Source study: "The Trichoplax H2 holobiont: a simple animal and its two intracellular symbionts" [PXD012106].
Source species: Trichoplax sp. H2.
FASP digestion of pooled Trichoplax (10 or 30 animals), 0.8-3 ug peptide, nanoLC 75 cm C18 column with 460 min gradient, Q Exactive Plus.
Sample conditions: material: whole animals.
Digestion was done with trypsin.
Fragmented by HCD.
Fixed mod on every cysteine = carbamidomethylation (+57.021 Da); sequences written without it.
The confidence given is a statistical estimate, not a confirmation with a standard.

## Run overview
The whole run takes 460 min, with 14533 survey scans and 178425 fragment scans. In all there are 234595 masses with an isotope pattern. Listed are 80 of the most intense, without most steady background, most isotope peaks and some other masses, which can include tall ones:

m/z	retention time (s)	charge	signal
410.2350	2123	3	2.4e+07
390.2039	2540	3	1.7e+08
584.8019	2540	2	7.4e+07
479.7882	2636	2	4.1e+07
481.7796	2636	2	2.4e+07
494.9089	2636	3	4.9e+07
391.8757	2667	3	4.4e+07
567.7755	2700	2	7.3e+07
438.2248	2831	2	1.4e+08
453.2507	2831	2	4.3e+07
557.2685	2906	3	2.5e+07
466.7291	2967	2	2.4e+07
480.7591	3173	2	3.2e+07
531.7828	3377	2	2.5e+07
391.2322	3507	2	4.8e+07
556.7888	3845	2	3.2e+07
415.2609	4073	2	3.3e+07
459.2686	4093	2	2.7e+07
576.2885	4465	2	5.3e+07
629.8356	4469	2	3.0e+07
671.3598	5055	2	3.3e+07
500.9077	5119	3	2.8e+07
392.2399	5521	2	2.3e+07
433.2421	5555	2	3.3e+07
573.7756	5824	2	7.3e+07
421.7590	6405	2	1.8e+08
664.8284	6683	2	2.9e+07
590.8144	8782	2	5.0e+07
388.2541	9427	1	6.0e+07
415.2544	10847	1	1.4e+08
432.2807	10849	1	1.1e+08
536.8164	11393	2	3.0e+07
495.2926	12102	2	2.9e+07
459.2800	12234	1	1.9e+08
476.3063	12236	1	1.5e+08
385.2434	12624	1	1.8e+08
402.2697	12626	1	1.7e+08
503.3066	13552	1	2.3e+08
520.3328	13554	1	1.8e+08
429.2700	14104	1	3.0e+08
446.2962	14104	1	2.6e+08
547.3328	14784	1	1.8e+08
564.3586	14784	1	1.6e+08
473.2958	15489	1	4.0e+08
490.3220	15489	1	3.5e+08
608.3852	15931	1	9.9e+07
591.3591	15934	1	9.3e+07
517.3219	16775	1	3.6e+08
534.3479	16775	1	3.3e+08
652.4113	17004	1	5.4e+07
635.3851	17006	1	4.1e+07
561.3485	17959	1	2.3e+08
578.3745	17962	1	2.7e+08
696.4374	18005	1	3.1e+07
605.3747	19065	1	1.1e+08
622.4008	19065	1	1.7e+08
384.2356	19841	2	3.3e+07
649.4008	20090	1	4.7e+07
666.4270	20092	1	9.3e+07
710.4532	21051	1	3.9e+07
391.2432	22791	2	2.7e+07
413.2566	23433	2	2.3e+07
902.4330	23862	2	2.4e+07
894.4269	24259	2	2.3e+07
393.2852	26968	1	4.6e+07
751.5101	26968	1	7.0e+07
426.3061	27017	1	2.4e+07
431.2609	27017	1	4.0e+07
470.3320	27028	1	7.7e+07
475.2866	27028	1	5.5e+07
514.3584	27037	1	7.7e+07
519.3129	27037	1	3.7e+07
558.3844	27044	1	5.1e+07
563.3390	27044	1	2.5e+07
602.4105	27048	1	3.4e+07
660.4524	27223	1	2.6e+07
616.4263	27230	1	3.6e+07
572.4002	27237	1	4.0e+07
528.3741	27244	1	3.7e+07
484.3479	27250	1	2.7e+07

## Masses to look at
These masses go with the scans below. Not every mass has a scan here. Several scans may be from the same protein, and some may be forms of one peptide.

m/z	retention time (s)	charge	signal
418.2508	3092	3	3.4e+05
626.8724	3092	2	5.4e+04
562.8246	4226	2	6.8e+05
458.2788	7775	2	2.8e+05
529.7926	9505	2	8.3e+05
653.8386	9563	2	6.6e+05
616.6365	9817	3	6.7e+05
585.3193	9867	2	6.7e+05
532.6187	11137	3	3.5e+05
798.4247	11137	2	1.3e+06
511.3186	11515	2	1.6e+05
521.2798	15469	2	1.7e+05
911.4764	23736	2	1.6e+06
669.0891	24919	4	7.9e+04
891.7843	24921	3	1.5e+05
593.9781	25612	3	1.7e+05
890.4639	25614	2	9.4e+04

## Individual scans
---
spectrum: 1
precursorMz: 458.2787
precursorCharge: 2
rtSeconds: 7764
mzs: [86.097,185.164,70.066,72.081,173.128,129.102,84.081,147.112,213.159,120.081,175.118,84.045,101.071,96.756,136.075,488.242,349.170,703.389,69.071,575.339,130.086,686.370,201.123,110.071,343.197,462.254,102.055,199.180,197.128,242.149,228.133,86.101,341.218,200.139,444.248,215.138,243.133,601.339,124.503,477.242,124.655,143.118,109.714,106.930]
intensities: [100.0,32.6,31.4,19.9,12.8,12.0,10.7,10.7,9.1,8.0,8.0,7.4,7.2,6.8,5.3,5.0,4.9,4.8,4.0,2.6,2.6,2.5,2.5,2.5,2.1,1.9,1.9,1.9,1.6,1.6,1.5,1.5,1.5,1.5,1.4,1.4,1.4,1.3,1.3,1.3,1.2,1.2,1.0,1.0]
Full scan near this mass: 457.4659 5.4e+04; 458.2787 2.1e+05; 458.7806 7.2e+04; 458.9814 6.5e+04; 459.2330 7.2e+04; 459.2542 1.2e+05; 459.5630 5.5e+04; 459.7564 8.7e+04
Interpretation: IVQLLSDK
Confidence: firm
Protein: AP-2 complex subunit alpha (TRIADDRAFT_19420, B3RL03, Trichoplax adhaerens)
Peaks accounted for:
y1	147.112
y3	349.170
y4	462.254
y5	575.339
y6	703.389
b2	213.159
b3	341.218
y1-H2O	129.102
y1-NH3	130.086
y4-H2O	444.248
y6-NH3	686.370
y6-H2O^2	343.197
a2	185.164
internal LS-CO	173.128
internal VQ-CO	200.139
internal LS	201.123
internal VQ	228.133
internal QL	242.149
V immonium	72.081
Q-NH3 immonium	84.045
K-NH3 immonium	84.081
L/I immonium	86.097
Q immonium	101.071

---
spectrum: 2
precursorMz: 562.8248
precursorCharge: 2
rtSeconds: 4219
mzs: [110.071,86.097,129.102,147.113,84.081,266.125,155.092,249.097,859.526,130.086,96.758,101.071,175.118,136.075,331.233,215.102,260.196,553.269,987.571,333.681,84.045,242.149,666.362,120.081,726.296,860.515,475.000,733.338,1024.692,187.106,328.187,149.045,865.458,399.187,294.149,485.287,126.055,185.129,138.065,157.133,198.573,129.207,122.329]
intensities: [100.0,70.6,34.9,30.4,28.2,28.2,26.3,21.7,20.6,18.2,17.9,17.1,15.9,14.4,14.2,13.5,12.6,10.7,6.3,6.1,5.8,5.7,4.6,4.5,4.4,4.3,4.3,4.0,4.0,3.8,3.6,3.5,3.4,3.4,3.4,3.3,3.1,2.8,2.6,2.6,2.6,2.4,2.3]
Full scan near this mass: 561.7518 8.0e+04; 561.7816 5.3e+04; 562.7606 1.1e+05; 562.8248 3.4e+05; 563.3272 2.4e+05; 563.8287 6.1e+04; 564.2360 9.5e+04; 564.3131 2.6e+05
Interpretation: HQSTVIQALK
Confidence: firm
Protein: AP-2 complex subunit alpha (TRIADDRAFT_19420, B3RL03, Trichoplax adhaerens)
Peaks accounted for:
y1	147.113
y2	260.196
y3	331.233
y8	859.526
y9	987.571
b2	266.125
b5	553.269
b6	666.362
b6^2	333.681
b8	865.458
y1-H2O	129.102
y1-NH3	130.086
y9-H2O^2	485.287
b2-NH3	249.097
internal AL-CO	157.133
internal AL	185.129
internal IQ	242.149
Q-NH3 immonium	84.045
K-NH3 immonium	84.081
L/I immonium	86.097
Q immonium	101.071
H immonium	110.071

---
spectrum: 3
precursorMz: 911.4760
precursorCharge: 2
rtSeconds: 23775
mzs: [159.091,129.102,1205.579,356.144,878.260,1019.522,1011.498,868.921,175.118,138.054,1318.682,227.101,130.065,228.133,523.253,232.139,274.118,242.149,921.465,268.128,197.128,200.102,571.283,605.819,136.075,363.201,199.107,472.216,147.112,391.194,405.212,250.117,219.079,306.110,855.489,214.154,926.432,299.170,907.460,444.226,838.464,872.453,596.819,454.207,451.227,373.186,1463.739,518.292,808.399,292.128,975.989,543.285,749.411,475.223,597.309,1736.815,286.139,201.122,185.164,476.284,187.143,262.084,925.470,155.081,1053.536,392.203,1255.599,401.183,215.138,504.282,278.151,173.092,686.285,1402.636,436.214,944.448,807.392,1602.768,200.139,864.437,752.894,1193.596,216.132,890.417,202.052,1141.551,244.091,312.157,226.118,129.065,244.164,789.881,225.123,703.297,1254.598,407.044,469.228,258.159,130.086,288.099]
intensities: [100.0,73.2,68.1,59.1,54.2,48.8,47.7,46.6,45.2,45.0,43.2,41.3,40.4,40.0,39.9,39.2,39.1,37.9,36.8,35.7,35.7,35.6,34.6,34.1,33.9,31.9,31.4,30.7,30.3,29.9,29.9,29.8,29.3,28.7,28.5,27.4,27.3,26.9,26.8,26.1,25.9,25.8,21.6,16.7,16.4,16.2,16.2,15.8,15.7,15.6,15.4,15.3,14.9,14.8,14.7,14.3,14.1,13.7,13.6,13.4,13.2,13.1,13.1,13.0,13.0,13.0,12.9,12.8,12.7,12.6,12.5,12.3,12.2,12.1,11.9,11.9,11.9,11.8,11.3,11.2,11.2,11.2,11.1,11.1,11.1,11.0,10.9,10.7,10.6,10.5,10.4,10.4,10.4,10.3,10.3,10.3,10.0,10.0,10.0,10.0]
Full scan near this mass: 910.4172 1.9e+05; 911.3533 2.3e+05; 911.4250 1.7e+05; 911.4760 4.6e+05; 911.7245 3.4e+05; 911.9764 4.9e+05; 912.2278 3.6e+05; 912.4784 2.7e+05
Interpretation: VGAYILGEFGNLIAGDGR
Confidence: firm
Protein: AP-2 complex subunit alpha (TRIADDRAFT_19420, B3RL03, Trichoplax adhaerens)
Peaks accounted for:
y1	175.118
y2	232.139
y5	475.223
y9	872.453
y10	1019.522
y12	1205.579
b3	228.133
b4	391.194
b5	504.282
y6-NH3	571.283
b4-H2O	373.186
a2	129.102
a3	200.139
a4	363.201
a5	476.284
internal IAG	242.149
internal AGD	244.091
internal GAY	292.128
internal GAYI	405.212
Y immonium	136.075
Probable co-eluting peptide: AM[Oxidation]SIM[Oxidation]NSFVQDIFER [z=2] - b2 219.079, b3 306.110, y3 451.227, y6 807.392, y8 1053.536, y10 1254.598

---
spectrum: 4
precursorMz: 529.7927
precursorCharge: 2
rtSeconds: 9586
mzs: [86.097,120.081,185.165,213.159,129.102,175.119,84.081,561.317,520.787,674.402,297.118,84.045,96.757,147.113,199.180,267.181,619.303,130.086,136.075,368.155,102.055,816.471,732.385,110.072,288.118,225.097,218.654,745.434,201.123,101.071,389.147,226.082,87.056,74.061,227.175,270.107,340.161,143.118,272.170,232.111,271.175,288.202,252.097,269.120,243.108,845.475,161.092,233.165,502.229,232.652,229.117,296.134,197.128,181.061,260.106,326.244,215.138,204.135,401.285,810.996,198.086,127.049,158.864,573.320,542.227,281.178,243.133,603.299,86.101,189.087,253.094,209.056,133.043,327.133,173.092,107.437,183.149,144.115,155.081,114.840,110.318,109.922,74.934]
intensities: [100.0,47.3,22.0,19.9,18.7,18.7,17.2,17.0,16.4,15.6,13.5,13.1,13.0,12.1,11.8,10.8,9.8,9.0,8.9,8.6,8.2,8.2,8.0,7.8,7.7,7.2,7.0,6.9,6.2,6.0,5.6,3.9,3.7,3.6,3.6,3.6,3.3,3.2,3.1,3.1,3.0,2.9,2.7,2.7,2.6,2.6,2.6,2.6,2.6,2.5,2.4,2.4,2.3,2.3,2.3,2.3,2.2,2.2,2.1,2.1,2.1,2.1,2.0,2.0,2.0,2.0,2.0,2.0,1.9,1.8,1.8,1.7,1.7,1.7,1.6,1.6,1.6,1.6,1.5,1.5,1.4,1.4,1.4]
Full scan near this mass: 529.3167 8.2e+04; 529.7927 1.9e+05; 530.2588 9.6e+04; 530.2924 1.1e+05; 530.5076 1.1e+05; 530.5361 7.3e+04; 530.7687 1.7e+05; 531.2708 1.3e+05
Interpretation: QNAALCLLR
Confidence: firm
Protein: AP-2 complex subunit alpha (TRIADDRAFT_19420, B3RL03, Trichoplax adhaerens)
Peaks accounted for:
y1	175.119
y2	288.202
y3	401.285
y4	561.317
y5	674.402
y6	745.434
y7	816.471
b2	243.108
y2-NH3	271.175
b2-H2O	225.097
b2-NH3	226.082
b3-H2O	296.134
b3-NH3	297.118
b4-NH3	368.155
a1	101.071
prec-H2O^2	520.787
Q-NH3 immonium	84.045
L/I immonium	86.097
N immonium	87.056
C(cam) immonium	133.043

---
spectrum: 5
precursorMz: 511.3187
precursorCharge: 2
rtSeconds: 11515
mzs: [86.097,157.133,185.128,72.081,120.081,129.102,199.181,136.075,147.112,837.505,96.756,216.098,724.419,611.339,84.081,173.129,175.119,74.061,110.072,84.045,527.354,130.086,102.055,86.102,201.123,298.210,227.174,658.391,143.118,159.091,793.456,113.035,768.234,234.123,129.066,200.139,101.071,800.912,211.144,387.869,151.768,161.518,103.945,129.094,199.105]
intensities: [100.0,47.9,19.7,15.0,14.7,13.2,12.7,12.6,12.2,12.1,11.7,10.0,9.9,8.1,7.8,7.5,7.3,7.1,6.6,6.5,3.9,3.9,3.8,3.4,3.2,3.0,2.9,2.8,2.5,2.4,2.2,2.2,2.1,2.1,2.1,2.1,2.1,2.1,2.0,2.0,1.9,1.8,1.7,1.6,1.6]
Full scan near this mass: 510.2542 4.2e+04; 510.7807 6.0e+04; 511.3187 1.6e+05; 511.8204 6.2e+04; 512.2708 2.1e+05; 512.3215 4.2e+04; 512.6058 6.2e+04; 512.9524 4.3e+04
Interpretation: AILLTTYVK
Confidence: firm
Protein: AP-2 complex subunit alpha (TRIADDRAFT_19420, B3RL03, Trichoplax adhaerens)
Peaks accounted for:
y1	147.112
y5	611.339
y6	724.419
y7	837.505
b2	185.128
b3	298.210
y1-H2O	129.102
y1-NH3	130.086
a2	157.133
internal IL-CO	199.181
internal IL	227.174
V immonium	72.081
T immonium	74.061
K-NH3 immonium	84.081
L/I immonium	86.097
Y immonium	136.075

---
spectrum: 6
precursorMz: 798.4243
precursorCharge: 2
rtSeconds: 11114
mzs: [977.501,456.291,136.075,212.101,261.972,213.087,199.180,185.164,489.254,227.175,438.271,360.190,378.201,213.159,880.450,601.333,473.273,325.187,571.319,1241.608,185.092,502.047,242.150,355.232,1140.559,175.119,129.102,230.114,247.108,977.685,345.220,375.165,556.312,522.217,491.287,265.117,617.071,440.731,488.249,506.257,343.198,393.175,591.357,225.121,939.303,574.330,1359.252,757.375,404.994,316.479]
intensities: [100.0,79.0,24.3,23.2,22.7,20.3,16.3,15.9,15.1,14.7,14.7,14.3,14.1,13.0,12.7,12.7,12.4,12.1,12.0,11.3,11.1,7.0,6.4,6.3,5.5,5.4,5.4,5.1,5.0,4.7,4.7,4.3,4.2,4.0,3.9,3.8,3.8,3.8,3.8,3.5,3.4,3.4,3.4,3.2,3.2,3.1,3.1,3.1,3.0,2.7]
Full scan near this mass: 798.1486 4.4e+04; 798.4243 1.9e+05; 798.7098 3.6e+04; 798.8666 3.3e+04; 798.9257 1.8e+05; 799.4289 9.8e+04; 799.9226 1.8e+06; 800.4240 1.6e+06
Interpretation: LLQTYPPPDDPAIR
Confidence: firm
Protein: AP-2 complex subunit alpha (TRIADDRAFT_19420, B3RL03, Trichoplax adhaerens)
Peaks accounted for:
y1	175.119
y4	456.291
y5	571.319
y8	880.450
y8^2	440.731
y9	977.501
y9^2	489.254
y11	1241.608
b2	227.175
b3	355.232
b10	1140.559
b4-H2O	438.271
b5-H2O	601.333
a2	199.180
internal PD-CO	185.092
internal QT-H2O	212.101
internal PD	213.087
internal QT	230.114
internal LQ	242.150
internal TY-H2O	247.108
internal TY	265.117
internal LQT-H2O	325.187
internal LQT	343.198
internal QTY-H2O	375.165
internal QTY	393.175
internal LQTY	506.257
internal PPPDD	522.217
Y immonium	136.075

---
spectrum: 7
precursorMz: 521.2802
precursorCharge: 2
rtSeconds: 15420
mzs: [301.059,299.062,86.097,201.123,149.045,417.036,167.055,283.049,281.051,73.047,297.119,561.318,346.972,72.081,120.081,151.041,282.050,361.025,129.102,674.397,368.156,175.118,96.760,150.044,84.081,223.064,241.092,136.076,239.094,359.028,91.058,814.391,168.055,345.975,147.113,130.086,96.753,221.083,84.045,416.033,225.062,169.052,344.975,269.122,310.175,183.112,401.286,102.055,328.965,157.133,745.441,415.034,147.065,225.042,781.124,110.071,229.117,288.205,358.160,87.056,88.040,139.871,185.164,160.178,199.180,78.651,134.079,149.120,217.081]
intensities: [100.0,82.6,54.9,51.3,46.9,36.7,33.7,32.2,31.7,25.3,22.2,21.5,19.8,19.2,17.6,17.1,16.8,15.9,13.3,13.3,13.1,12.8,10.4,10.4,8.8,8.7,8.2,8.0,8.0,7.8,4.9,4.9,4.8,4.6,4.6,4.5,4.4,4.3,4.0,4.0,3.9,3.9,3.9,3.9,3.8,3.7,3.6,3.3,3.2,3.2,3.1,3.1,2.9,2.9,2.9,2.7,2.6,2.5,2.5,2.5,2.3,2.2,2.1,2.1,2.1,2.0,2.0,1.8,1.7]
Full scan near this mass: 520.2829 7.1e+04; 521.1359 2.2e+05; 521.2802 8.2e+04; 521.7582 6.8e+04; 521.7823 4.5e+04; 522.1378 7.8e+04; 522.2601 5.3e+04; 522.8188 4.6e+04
Against scan 4, the neutral mass is about 17.02 Da lighter. Recurring here: scan 4's y1, y2, y3, y4, y5 and y6.
Interpretation: [Gln->pyro-Glu]-QNAALCLLR
Confidence: firm
Protein: AP-2 complex subunit alpha (TRIADDRAFT_19420, B3RL03, Trichoplax adhaerens)
Peaks accounted for:
y1	175.118
y2	288.205
y3	401.286
y4	561.318
y5	674.397
y6	745.441
b3	297.119
b4	368.156
a1	84.045
a3	269.122
L/I immonium	86.097
N immonium	87.056

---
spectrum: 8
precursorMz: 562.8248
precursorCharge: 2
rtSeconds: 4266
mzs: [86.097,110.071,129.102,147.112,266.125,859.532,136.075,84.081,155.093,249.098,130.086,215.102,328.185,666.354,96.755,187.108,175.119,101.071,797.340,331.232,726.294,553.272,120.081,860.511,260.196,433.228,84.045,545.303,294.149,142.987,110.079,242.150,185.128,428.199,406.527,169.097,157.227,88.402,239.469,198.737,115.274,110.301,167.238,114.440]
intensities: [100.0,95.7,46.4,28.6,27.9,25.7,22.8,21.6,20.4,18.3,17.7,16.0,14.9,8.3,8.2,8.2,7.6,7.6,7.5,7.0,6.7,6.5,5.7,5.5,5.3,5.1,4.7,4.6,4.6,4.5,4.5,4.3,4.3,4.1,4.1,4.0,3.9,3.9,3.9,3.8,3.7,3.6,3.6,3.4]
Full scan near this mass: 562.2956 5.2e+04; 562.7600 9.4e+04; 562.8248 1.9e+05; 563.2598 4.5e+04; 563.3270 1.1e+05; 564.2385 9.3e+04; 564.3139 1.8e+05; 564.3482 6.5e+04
Same precursor as scan 2. The peaks in common include scan 2's b2, b5, b6, y1, y2 and y3.
Interpretation: HQSTVIQALK
Confidence: firm
Protein: AP-2 complex subunit alpha (TRIADDRAFT_19420, B3RL03, Trichoplax adhaerens)
Peaks accounted for:
y1	147.112
y2	260.196
y3	331.232
b2	266.125
b5	553.272
b6	666.354
b8^2	433.228
y1-H2O	129.102
y1-NH3	130.086
b2-NH3	249.098
internal AL	185.128
internal IQ	242.150
Q-NH3 immonium	84.045
K-NH3 immonium	84.081
L/I immonium	86.097
Q immonium	101.071
H immonium	110.071

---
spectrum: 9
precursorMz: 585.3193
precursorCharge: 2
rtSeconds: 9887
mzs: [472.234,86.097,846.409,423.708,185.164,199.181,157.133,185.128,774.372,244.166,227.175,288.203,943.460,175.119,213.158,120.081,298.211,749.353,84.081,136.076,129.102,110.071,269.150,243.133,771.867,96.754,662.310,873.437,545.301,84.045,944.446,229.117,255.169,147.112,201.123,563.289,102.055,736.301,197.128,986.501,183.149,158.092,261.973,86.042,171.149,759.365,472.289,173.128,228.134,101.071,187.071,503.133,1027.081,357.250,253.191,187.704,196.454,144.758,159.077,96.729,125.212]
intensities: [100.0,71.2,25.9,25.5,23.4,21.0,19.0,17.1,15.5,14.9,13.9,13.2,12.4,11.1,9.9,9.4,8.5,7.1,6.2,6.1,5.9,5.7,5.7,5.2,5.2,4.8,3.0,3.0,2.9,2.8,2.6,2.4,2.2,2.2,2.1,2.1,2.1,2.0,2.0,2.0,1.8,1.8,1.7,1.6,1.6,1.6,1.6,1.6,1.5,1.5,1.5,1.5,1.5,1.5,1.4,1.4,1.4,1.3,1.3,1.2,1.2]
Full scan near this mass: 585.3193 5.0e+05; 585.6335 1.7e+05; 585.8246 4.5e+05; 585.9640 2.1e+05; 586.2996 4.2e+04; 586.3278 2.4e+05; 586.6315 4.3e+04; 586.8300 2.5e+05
Interpretation: ILPPGEWTTR
Confidence: firm
Protein: AP-2 complex subunit alpha (TRIADDRAFT_19420, B3RL03, Trichoplax adhaerens)
Peaks accounted for:
y1	175.119
y4	563.289
y6	749.353
y7	846.409
y7^2	423.708
y8	943.460
y8^2	472.234
b2	227.175
y1-NH3	158.092
a2	199.181
internal GE-CO	159.077
internal GE	187.071
E-H2O immonium	84.045
L/I immonium	86.097
E immonium	102.055

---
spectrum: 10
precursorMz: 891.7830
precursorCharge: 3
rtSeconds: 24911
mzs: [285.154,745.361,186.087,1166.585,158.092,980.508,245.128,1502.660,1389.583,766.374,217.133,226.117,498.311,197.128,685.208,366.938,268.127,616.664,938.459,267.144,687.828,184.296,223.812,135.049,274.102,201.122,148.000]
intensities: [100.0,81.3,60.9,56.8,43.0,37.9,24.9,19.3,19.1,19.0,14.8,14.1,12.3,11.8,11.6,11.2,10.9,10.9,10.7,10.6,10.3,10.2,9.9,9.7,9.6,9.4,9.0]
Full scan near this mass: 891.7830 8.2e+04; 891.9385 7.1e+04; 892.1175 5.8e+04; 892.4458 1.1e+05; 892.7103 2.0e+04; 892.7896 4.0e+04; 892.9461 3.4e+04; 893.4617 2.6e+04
Interpretation: NAVIFEAISLIIHYDNDPDQMVR
Confidence: good
Protein: AP-2 complex subunit alpha (TRIADDRAFT_19420, B3RL03, Trichoplax adhaerens)
Peaks accounted for:
y4^2	267.144
y6	745.361
y11	1389.583
y12	1502.660
b2	186.087
b3	285.154
b3-NH3	268.127
a2	158.092
internal IS	201.122

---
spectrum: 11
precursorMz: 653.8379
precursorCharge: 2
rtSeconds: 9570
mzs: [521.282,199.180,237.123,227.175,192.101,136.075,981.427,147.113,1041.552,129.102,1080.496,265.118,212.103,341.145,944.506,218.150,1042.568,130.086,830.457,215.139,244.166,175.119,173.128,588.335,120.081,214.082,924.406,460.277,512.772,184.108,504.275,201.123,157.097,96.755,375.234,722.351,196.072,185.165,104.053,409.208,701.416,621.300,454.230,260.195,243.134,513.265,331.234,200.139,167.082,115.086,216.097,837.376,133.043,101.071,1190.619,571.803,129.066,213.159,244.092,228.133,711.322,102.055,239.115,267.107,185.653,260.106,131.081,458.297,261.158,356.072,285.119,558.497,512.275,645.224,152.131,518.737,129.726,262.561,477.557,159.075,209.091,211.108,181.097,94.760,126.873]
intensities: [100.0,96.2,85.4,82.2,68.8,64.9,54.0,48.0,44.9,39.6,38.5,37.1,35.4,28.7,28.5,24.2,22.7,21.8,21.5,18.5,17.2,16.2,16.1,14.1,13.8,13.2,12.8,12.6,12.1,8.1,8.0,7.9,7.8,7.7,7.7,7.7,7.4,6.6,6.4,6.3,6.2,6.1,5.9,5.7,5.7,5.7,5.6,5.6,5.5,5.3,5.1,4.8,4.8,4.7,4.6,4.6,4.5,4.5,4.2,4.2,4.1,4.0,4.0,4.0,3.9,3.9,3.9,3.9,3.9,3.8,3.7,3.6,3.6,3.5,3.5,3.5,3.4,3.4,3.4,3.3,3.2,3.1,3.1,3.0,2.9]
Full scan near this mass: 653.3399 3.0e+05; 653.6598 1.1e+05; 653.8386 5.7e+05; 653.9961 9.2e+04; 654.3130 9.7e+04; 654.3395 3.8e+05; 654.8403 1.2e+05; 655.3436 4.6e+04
Interpretation: ILVGSDTMDTVR
Confidence: firm
Protein: AP-2 complex subunit alpha (TRIADDRAFT_19420, B3RL03, Trichoplax adhaerens)
Peaks accounted for:
y1	175.119
y3	375.234
y5	621.300
y6	722.351
y7	837.376
y8	924.406
y9	981.427
y10	1080.496
b2	227.175
a2	199.180
M immonium	104.053
Probable co-eluting peptide: YTPNELQELAK [z=2] - y1 147.113, y2 218.150, b2 265.118, y3 331.234, y4 460.277, y5 588.335, y6 701.416, y7 830.457, y8 944.506, y9 1041.552

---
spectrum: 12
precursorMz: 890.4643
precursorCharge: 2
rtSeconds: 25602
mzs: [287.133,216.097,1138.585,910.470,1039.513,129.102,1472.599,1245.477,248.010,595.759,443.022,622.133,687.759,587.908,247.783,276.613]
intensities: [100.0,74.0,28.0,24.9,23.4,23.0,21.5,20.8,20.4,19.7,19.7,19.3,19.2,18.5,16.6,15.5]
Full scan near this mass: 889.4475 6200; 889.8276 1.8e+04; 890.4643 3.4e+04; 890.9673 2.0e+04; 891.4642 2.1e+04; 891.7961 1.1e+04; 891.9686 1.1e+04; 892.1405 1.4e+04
Interpretation: TNAIEIVEEMLNYLK
Confidence: good
Protein: AP-2 complex subunit alpha (TRIADDRAFT_19420, B3RL03, Trichoplax adhaerens)
Peaks accounted for:
y7	910.470
y8	1039.513
y9	1138.585
b2	216.097
b3	287.133
y1-H2O	129.102

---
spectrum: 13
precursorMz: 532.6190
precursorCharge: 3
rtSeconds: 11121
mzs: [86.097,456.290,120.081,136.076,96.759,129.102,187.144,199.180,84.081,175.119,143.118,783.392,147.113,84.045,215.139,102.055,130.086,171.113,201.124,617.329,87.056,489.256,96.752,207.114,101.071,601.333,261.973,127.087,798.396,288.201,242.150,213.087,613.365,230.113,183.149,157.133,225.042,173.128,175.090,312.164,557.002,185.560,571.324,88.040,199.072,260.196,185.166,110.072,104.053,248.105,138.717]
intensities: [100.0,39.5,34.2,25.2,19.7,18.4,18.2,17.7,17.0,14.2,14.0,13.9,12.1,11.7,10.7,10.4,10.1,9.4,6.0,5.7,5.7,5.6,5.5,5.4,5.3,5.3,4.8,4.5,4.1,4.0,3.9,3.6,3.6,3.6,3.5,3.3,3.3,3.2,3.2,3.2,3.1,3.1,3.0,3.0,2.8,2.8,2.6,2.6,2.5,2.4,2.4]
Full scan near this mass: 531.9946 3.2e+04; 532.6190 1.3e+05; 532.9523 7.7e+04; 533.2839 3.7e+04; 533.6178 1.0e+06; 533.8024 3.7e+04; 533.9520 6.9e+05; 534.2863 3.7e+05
The same neutral mass as scan 6, in a different charge state and at about the same time. The peaks in common include that scan's y1, y5 and y9^2.
Interpretation: LLQTYPPPDDPAIR
Confidence: good
Protein: AP-2 complex subunit alpha (TRIADDRAFT_19420, B3RL03, Trichoplax adhaerens)
Peaks accounted for:
y1	175.119
y2	288.201
y5	571.324
y7	783.392
y9^2	489.256
b4	456.290
b5-H2O	601.333
a2	199.180
internal PD	213.087
internal QT	230.113
internal LQ	242.150
Q-NH3 immonium	84.045
L/I immonium	86.097
D immonium	88.040
Q immonium	101.071
Y immonium	136.076

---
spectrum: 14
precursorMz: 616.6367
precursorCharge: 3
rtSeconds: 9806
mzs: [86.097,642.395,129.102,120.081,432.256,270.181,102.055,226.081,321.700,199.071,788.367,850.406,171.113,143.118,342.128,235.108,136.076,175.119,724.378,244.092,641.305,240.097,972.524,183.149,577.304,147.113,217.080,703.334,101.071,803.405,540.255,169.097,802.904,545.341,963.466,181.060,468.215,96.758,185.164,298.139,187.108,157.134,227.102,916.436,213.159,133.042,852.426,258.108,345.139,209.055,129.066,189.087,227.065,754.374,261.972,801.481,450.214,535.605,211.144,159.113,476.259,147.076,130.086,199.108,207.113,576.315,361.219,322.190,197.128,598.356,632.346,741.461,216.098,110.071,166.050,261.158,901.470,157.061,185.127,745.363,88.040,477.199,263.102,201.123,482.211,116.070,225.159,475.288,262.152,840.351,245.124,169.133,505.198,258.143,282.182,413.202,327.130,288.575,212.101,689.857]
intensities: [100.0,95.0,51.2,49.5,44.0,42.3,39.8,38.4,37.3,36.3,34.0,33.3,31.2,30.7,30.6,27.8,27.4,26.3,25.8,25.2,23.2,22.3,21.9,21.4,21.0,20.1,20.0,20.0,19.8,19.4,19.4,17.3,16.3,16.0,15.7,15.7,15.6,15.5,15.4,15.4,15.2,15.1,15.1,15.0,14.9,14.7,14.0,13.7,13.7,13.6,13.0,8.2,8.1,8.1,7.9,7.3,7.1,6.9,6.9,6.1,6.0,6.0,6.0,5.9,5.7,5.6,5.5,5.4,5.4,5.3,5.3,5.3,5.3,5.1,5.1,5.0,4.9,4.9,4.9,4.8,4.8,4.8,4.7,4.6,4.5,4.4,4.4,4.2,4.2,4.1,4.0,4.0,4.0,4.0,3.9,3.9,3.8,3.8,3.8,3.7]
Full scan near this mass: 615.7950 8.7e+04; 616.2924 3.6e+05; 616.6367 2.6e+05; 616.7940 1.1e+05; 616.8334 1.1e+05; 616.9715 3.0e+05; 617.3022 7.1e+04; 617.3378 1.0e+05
Interpretation: ENPEDYKACVPLAVSR
Confidence: firm
Protein: AP-2 complex subunit alpha (TRIADDRAFT_19420, B3RL03, Trichoplax adhaerens)
Peaks accounted for:
y1	175.119
y2	262.152
y3	361.219
y4	432.256
y5	545.341
y6	642.395
y6^2	321.700
y7	741.461
y9	972.524
y11^2	632.346
y12^2	689.857
y13^2	754.374
y14^2	802.904
y14^3	535.605
b2	244.092
y2-NH3	245.124
b2-H2O	226.081
b2-NH3	227.065
a1	102.055
a2	216.098
internal AVS	258.143
internal PLA	282.182
internal PED	342.128
L/I immonium	86.097
D immonium	88.040
C(cam) immonium	133.042
Y immonium	136.076
y14^2 isotope	803.405

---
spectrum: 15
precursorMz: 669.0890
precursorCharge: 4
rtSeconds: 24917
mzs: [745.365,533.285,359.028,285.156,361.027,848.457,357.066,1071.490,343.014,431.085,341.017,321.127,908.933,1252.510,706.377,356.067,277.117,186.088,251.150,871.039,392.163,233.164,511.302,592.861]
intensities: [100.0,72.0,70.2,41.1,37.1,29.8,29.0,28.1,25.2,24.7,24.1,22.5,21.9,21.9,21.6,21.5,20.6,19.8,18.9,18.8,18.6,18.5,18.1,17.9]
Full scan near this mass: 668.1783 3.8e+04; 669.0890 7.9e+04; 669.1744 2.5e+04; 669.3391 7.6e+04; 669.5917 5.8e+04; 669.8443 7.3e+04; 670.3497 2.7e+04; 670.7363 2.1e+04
The same neutral mass as scan 10, in a different charge state and at about the same time. Shared peaks include that scan's b2, b3 and y6.
Interpretation: NAVIFEAISLIIHYDNDPDQMVR
Confidence: tentative
Protein: AP-2 complex subunit alpha (TRIADDRAFT_19420, B3RL03, Trichoplax adhaerens), if the peptide is right
Peaks accounted for:
y4	533.285
y6	745.365
y10	1252.510
b2	186.088
b3	285.156

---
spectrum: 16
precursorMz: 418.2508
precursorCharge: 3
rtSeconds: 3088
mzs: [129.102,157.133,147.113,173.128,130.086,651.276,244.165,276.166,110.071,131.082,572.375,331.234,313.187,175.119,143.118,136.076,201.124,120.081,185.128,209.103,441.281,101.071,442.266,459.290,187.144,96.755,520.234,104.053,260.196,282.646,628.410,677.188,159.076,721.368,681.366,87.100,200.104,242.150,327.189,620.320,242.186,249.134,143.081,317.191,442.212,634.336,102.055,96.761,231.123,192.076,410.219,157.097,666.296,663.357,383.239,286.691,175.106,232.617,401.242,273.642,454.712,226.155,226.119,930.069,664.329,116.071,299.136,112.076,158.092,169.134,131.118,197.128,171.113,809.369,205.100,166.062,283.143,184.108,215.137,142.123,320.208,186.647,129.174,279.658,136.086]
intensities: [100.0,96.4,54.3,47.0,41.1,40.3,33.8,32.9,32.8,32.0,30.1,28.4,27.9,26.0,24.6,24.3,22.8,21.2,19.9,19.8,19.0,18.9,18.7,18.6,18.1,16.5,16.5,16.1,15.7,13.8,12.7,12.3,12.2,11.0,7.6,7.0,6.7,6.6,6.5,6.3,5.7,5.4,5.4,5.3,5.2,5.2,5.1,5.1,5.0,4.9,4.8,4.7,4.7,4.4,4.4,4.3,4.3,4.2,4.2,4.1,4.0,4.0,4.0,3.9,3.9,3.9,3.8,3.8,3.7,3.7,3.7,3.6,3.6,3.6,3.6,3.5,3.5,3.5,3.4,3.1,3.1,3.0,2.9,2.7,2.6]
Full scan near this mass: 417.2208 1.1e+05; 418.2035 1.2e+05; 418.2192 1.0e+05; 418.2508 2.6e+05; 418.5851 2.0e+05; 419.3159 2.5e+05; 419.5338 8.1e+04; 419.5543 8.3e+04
Relative to scan 2, this peptide measures about 128.10 Da heavier. The peaks in common include that scan's y1, y2 and y3. Shifted by that mass: scan 2's b5 to 681.366 (b6 here).
Interpretation: KHQSTVIQALK
Confidence: firm
Protein: AP-2 complex subunit alpha (TRIADDRAFT_19420, B3RL03, Trichoplax adhaerens)
Peaks accounted for:
y1	147.113
y2	260.196
y3	331.234
y4	459.290
y5	572.375
y5^2	286.691
b6	681.366
y1-H2O	129.102
y1-NH3	130.086
y2-H2O	242.186
y4-H2O	441.281
y4-NH3	442.266
b2-NH3	249.134
b4-NH3^2	232.617
b5-H2O^2	282.646
b6-H2O	663.357
internal IQA	313.187
internal STVI	401.242
Q immonium	101.071
H immonium	110.071

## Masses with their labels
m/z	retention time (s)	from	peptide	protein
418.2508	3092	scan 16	KHQSTVIQALK	AP-2 complex subunit alpha (B3RL03)
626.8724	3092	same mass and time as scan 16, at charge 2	KHQSTVIQALK	AP-2 complex subunit alpha (B3RL03)
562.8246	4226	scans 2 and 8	HQSTVIQALK	AP-2 complex subunit alpha (B3RL03)
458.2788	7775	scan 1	IVQLLSDK	AP-2 complex subunit alpha (B3RL03)
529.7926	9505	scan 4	QNAALCLLR	AP-2 complex subunit alpha (B3RL03)
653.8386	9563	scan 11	ILVGSDTMDTVR	AP-2 complex subunit alpha (B3RL03)
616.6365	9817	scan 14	ENPEDYKACVPLAVSR	AP-2 complex subunit alpha (B3RL03)
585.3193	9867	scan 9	ILPPGEWTTR	AP-2 complex subunit alpha (B3RL03)
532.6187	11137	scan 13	LLQTYPPPDDPAIR	AP-2 complex subunit alpha (B3RL03)
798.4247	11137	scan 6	LLQTYPPPDDPAIR	AP-2 complex subunit alpha (B3RL03)
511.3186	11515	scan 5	AILLTTYVK	AP-2 complex subunit alpha (B3RL03)
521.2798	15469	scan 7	[Gln->pyro-Glu]-QNAALCLLR	AP-2 complex subunit alpha (B3RL03)
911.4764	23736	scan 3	VGAYILGEFGNLIAGDGR	AP-2 complex subunit alpha (B3RL03)
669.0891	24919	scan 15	NAVIFEAISLIIHYDNDPDQMVR (uncertain)	AP-2 complex subunit alpha (B3RL03), if the peptide is right
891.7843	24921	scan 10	NAVIFEAISLIIHYDNDPDQMVR	AP-2 complex subunit alpha (B3RL03)
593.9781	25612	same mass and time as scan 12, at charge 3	TNAIEIVEEMLNYLK	AP-2 complex subunit alpha (B3RL03)
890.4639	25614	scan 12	TNAIEIVEEMLNYLK	AP-2 complex subunit alpha (B3RL03)

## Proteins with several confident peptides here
- Scans 1, 2, 3, 4, 5, 6, 7, 8, 9, 10, 11, 12, 13, 14 and 16: 12 peptides of AP-2 complex subunit alpha (TRIADDRAFT_19420, B3RL03, Trichoplax adhaerens). These scans cover residues 153-173, 181-198, 216-231, 263-276, 306-328, 367-377, 399-413, 498-515 and 538-546 of its 932 residues. Scan 15 may belong here too.